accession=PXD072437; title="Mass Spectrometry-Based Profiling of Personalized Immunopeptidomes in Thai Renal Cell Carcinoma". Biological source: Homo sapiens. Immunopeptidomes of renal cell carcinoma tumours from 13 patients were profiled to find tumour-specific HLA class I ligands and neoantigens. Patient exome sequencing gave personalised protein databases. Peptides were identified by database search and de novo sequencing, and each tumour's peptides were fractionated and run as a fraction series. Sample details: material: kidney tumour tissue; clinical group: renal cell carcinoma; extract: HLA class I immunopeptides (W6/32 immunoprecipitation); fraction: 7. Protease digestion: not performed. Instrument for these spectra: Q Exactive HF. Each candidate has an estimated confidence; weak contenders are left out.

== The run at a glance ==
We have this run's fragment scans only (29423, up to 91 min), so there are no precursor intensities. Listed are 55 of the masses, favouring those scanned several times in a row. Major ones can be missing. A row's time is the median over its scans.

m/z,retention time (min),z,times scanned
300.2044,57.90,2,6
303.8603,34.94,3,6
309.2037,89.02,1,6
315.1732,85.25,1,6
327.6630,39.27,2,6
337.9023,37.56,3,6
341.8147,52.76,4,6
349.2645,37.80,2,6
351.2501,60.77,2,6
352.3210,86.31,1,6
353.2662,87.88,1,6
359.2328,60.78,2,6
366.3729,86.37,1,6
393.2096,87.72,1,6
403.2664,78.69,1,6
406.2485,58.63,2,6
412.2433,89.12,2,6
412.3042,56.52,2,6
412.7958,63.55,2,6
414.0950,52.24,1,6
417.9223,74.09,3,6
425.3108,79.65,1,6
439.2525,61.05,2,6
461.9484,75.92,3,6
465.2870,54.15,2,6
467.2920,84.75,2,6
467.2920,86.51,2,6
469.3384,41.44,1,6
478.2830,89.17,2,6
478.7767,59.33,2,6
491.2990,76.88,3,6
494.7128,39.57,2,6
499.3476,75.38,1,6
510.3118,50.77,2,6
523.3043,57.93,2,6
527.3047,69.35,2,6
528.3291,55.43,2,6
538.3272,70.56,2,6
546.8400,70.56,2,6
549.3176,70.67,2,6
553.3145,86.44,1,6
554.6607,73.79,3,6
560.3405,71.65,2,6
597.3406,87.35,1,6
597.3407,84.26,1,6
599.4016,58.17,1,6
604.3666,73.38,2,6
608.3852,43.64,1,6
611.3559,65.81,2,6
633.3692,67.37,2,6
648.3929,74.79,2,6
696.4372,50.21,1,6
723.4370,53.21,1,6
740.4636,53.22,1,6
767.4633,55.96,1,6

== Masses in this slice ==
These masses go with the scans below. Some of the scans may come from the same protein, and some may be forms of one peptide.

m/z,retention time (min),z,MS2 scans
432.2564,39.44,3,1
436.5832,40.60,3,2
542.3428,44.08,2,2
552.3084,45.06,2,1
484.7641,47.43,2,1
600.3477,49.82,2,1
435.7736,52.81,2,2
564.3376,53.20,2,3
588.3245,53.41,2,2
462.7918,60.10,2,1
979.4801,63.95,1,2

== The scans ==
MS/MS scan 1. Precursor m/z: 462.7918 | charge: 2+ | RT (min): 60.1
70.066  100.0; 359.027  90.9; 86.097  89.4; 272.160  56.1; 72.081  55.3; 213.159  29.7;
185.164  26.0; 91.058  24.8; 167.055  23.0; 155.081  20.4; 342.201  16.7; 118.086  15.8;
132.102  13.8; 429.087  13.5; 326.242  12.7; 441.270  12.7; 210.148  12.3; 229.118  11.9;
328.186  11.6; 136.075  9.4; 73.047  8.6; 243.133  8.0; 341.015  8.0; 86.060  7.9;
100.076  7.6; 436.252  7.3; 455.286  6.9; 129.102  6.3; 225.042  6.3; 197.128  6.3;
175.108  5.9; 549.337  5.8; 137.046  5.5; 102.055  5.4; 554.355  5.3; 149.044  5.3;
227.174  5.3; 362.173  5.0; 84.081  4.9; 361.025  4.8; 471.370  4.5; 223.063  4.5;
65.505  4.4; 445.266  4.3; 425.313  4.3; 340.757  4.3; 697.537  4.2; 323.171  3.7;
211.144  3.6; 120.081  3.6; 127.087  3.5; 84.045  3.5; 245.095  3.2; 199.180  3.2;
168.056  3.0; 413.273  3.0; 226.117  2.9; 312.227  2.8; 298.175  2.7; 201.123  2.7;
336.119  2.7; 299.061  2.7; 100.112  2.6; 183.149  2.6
Fragment matches:
y1 +V	118.086
y2 +G	175.108
y3 +P	272.160
b2 +VL	213.159
b3 +I	326.242
b4 +V	425.313
b5 +E	554.355
y1-18	100.076
a2	185.164
int PG-28	127.087
int PG	155.081
int VP	197.128
int LI-28	199.180
int VE-28	201.123
int LI	227.174
int VE	229.118
int VEV	328.186
int IVE	342.201
int IVEV	441.270
int LIVE	455.286
imm. P	70.066
imm. V	72.081
imm. E-18	84.045
imm. L/I	86.097
imm. E	102.055
Plausible peptides:
1. VLIVEVPGV (99%)

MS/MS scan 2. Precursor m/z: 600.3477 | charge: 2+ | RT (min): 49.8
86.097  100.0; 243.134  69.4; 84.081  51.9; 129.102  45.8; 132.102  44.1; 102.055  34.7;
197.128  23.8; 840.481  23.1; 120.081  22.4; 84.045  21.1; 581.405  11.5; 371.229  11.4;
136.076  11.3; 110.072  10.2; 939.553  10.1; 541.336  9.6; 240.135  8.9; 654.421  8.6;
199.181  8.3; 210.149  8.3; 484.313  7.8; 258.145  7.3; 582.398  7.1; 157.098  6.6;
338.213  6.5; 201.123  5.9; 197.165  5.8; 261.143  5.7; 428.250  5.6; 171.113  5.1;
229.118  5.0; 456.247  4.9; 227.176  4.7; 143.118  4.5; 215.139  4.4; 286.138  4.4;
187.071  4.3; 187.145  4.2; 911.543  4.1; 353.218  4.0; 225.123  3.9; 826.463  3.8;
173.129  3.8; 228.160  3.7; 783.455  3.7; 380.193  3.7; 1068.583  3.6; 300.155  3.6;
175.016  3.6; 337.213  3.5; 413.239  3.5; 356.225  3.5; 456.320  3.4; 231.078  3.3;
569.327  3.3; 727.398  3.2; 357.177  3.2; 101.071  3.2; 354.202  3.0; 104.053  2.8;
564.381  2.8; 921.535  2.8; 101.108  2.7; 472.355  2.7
Fragment matches:
y1 +L	132.102
y2 +E	261.143
b2 +KE	258.145
b3 +I	371.229
b4 +I	484.313
b5 +G	541.336
b6 +L	654.421
b7 +E	783.455
b8 +G	840.481
b9 +V	939.553
b10 +E	1068.583
y2-18	243.134
b2-18	240.135
b3-18	353.218
b3-17	354.202
b9-18	921.535
a1	101.108
a4	456.320
int GV-28	129.102
int IG-28	143.118
int GV	157.098
int IG	171.113
int EG	187.071
int II-28	199.181
int VE-28	201.123
int II	227.176
int VE	229.118
int EGV	286.138
int GLE	300.155
int GLEG	357.177
int EIIG	413.239
imm. E-18	84.045
imm. K-17	84.081
imm. L/I	86.097
imm. E	102.055
Plausible peptides:
1. KEIIGLEGVEL (99%)

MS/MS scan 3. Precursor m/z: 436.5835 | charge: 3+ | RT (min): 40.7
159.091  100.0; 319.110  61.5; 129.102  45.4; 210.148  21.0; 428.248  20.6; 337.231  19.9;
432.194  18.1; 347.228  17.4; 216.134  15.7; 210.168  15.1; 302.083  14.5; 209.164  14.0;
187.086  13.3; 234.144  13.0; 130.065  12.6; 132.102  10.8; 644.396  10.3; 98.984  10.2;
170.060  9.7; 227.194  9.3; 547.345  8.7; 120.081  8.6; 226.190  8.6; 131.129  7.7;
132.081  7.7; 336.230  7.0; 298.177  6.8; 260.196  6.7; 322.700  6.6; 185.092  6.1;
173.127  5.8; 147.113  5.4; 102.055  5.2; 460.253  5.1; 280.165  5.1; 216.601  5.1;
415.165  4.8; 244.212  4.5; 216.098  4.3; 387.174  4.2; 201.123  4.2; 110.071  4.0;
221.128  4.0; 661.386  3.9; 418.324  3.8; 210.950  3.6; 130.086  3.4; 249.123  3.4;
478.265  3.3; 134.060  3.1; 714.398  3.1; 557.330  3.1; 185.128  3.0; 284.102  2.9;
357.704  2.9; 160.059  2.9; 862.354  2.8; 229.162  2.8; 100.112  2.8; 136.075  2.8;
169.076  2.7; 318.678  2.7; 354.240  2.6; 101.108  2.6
Fragment matches:
y1 +K	147.113
y2 +S	234.144
y3 +L	347.228
y5 +SI	547.345
y6 +P	644.396
y6^2	322.700
b4	478.265
y1-18	129.102
y1-17	130.086
y2-18	216.134
b4-18	460.253
a1	101.108
int PSI-18	280.165
int PSI	298.177
imm. F	120.081
imm. W	159.091
Plausible peptides:
1. KTFTWPSILSK (99%)

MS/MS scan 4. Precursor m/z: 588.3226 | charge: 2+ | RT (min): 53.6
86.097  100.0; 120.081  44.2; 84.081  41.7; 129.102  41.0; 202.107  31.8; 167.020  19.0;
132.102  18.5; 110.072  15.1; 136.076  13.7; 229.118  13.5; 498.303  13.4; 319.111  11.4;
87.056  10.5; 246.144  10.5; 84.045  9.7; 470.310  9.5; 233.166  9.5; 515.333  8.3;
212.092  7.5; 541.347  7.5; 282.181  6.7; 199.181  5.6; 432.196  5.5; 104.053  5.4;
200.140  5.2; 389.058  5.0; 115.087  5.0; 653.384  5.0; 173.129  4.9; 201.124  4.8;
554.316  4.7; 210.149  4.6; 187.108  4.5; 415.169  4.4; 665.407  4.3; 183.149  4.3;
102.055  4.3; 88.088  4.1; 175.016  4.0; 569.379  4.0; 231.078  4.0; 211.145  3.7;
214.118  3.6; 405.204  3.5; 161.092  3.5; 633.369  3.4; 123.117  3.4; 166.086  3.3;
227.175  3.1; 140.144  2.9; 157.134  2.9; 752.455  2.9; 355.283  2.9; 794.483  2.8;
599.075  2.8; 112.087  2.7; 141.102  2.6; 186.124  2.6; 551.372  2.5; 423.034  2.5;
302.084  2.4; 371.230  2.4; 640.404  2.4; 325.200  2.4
Fragment matches: no ion series assigned
Plausible peptides: no reliable match

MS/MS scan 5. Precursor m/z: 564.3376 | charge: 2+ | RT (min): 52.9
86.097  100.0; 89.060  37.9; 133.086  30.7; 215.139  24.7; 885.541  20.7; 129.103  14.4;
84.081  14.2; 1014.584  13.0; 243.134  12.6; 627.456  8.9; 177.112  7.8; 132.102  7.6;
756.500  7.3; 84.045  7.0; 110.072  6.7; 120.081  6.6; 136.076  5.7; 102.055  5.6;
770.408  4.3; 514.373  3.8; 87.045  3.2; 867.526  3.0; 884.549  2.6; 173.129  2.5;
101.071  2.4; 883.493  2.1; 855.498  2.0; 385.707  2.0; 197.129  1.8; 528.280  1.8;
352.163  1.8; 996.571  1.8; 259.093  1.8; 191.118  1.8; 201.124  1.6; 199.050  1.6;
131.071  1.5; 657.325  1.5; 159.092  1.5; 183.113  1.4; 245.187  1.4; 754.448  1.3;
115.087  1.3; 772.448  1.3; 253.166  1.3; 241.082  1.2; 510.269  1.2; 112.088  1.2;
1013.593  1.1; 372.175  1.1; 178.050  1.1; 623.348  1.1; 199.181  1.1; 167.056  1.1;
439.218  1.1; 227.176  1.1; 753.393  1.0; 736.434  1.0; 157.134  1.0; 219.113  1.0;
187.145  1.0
Fragment matches:
y1 +L	132.102
y2 +L	245.187
y6	756.500
y7 +E	885.541
y8 +E	1014.584
b2 +LE	243.134
b3 +E	372.175
b4 +R	528.280
b6 +LI	754.448
b7 +E	883.493
b8 +L	996.571
y2-18	227.176
y7-18	867.526
b4-18	510.269
b5-18	623.348
b6-18	736.434
a2	215.139
a7	855.498
int EE-18	241.082
int EE	259.093
imm. E-18	84.045
imm. L/I	86.097
imm. E	102.055
imm. R-17	112.088
Plausible peptides:
1. LEERLIELL (99%)

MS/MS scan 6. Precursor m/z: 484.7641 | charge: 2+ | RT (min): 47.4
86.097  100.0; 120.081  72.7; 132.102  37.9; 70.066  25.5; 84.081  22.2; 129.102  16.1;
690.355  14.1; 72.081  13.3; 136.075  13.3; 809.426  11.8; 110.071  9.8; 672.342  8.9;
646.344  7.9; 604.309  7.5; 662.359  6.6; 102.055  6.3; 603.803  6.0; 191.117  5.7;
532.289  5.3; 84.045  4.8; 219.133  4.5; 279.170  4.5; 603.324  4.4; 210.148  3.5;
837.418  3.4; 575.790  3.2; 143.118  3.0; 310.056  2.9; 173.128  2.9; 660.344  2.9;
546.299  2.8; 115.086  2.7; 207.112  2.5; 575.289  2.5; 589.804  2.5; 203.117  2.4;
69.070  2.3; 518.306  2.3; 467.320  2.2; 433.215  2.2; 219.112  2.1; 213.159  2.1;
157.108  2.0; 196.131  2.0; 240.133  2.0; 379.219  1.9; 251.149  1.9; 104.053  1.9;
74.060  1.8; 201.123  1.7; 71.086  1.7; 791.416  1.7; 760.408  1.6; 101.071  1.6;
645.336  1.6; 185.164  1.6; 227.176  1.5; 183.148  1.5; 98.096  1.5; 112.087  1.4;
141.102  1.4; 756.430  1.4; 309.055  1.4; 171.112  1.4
Fragment matches:
y1 +L	132.102
y2 +F	279.170
b3 +REF	433.215
b4 +I	546.299
b5 +G	603.324
b6 +S	690.355
b7 +F	837.418
b6-18	672.342
a4	518.306
a6	662.359
a7	809.426
int IG-28	143.118
int IG	171.112
imm. E-18	84.045
imm. L/I	86.097
imm. E	102.055
imm. R-17	112.087
imm. F	120.081
Plausible peptides:
1. REFIGSFL (95%)

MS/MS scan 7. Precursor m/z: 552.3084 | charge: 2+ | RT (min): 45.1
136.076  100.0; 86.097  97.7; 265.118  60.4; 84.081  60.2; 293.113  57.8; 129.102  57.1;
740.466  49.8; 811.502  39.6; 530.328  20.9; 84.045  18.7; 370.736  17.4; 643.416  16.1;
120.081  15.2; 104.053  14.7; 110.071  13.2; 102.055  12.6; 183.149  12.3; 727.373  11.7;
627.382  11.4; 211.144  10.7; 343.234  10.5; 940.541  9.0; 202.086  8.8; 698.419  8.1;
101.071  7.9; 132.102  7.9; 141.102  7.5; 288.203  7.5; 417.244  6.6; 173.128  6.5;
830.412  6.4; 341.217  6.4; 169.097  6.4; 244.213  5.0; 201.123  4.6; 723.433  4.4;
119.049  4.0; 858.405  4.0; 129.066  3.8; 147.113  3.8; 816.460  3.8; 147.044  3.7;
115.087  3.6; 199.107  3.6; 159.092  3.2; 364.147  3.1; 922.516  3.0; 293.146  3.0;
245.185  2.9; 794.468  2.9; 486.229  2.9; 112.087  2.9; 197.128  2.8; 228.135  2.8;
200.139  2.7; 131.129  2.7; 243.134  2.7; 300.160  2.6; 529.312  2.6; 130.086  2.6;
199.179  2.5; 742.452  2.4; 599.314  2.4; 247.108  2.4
Fragment matches:
y1 +L	132.102
y2 +R	288.203
y3 +E	417.244
y4 +L	530.328
y5 +L	643.416
y6 +P	740.466
y6^2	370.736
y7 +A	811.502
y8 +E	940.541
b2 +YE	293.113
b3 +A	364.147
y6-17	723.433
y7-17	794.468
a2	265.118
int AP-28	141.102
int AP	169.097
int PL-28	183.149
int PL	211.144
int LE	243.134
imm. E-18	84.045
imm. L/I	86.097
imm. E	102.055
imm. R-17	112.087
imm. Y	136.076
Plausible peptides:
1. YEAPLLERL (99%)

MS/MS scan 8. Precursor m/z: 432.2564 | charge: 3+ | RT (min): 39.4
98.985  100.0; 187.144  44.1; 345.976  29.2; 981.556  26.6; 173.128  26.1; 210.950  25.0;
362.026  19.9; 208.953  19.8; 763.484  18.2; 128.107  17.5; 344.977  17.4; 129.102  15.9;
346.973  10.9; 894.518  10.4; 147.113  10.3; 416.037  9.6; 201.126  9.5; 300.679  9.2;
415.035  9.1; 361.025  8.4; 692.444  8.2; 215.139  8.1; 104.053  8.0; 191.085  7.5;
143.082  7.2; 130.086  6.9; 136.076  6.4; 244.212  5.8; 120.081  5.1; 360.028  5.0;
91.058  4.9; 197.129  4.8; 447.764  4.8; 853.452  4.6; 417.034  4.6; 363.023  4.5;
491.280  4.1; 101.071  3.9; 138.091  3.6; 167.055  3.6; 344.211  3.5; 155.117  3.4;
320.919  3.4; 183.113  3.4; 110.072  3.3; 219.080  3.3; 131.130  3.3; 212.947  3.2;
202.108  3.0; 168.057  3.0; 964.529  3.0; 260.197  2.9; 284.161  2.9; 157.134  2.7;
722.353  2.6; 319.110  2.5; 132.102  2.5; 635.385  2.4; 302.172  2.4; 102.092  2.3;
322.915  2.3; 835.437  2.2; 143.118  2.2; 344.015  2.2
Fragment matches:
y1 +K	147.113
y2 +L	260.197
y3^2 +L	187.144
y5 +YR	692.444
y6 +A	763.484
y7 +M	894.518
y7^2	447.764
y8 +S	981.556
y8^2	491.280
b2 +VT	201.126
y1-18	129.102
y1-17	130.086
y8-17	964.529
b2-18	183.113
a2	173.128
int TLS-18	284.161
int TLS	302.172
imm. M	104.053
imm. Y	136.076
Plausible peptides:
1. VTLSMAYRLLK (99%)

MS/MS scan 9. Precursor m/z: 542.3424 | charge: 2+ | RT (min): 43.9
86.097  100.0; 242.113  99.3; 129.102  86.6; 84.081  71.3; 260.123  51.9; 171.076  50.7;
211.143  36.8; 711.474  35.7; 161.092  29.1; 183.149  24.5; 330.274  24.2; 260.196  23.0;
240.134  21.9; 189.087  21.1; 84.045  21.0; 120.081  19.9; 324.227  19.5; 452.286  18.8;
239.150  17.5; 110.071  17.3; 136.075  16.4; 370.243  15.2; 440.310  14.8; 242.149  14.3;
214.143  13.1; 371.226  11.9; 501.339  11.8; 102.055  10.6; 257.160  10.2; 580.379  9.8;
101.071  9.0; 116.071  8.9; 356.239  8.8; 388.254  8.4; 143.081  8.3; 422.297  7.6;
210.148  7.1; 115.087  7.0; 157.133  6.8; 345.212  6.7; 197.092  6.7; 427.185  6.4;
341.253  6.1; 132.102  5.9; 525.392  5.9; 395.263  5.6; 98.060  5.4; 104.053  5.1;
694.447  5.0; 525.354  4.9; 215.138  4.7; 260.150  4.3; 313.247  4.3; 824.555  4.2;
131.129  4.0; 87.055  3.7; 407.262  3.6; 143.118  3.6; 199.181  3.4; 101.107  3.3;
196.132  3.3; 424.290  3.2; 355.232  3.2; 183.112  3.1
Fragment matches:
y1 +L	132.102
y2 +K	260.196
y3 +Q	388.254
y4 +I	501.339
y6 +PI	711.474
y6^2	356.239
y7 +L	824.555
b2 +TS	189.087
b3 +A	260.123
y3-18	370.243
y3-17	371.226
y6-17	694.447
b2-18	171.076
b3-18	242.113
a2	161.092
int LP-28	183.149
int LP	211.143
int IQ	242.149
int QK	257.160
int LPI	324.227
int IIQ	355.232
int ALPI	395.263
int PIIQ	452.286
int PIIQK	580.379
imm. Q-17	84.045
imm. K-17	84.081
imm. L/I	86.097
imm. Q	101.071
imm. K	101.107
Plausible peptides:
1. TSALPIIQKL (99%)

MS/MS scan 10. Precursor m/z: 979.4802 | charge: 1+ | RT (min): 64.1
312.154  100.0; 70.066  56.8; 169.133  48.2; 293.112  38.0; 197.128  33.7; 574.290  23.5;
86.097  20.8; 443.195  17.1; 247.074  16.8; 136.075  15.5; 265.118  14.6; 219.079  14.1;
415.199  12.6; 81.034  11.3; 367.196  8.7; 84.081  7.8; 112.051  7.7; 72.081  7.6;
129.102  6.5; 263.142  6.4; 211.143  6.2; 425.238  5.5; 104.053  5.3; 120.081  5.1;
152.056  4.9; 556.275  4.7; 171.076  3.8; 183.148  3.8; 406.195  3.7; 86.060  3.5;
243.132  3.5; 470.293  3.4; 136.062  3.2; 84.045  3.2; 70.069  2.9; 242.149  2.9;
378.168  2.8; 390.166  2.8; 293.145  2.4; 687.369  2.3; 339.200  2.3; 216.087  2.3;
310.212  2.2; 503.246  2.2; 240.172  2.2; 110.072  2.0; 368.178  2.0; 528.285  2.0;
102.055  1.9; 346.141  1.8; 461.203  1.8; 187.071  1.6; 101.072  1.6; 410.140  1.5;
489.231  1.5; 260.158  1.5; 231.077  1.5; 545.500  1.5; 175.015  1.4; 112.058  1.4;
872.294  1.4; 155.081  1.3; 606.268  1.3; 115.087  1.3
Fragment matches:
y2 +ML	263.142
y3 +D	378.168
y5 +PV	574.290
y6 +I	687.369
b2 +YE	293.112
b3 +I	406.195
b4 +P	503.246
y5-18	556.275
a2	265.118
int IPV	310.212
int PVD	312.154
int VDM	346.141
int IPVD	425.238
int PVDM	443.195
imm. P	70.066
imm. V	72.081
imm. E-18	84.045
imm. L/I	86.097
imm. E	102.055
imm. M	104.053
imm. Y	136.075
Plausible peptides:
1. YEIPVDML (95%)

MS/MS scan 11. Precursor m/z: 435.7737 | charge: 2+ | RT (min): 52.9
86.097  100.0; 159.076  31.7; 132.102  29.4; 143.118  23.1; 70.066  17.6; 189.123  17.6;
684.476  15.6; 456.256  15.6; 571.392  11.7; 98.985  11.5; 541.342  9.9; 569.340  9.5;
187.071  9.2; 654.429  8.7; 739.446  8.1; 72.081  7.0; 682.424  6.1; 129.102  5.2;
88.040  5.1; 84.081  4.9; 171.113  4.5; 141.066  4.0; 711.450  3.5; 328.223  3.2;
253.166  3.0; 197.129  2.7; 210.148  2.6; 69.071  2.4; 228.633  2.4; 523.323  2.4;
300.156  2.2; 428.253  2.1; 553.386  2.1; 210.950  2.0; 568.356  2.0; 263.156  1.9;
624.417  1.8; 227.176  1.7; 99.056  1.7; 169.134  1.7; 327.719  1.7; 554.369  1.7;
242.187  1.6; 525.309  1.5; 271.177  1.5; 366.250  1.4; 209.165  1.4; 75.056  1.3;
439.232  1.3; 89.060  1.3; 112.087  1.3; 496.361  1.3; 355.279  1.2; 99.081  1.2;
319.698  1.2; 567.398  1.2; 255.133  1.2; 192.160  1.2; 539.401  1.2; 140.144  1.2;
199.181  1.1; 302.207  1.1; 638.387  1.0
Fragment matches:
y1 +I	132.102
y2 +G	189.123
y3 +L	302.207
y5 +RI	571.392
y6 +I	684.476
b2 +DA	187.071
b3 +I	300.156
b4 +R	456.256
b4^2	228.633
b5 +I	569.340
b6 +L	682.424
b7 +G	739.446
y2-18	171.113
y5-17	554.369
b4-17	439.232
a1	88.040
a2	159.076
a5	541.342
a6	654.429
a7	711.450
int IL-28	199.181
int IL	227.176
int IRIL	496.361
imm. L/I	86.097
imm. R-17	112.087
Plausible peptides:
1. DAIRILGI (99%)

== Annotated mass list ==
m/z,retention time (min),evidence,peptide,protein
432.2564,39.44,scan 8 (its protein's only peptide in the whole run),VTLSMAYRLLK,MGST1 (rests on one peptide)
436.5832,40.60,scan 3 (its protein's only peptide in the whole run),KTFTWPSILSK,ZNF253 (rests on one peptide)
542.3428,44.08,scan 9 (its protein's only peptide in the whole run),TSALPIIQKL,PLIN2 (rests on one peptide)
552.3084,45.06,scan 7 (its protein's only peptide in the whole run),YEAPLLERL,KANSL1 (rests on one peptide)
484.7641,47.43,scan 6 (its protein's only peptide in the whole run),REFIGSFL,PCYT1A (rests on one peptide)
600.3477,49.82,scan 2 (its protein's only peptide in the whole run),KEIIGLEGVEL,CABLES1 (rests on one peptide)
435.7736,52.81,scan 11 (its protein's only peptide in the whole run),DAIRILGI,PALS2 (rests on one peptide)
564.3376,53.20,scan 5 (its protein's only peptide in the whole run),LEERLIELL,FYCO1 (rests on one peptide)
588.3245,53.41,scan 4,not assigned,-
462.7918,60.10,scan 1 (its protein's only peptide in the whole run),VLIVEVPGV,ADCY5 (rests on one peptide)
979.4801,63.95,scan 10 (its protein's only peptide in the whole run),YEIPVDML,PSMA6 (rests on one peptide)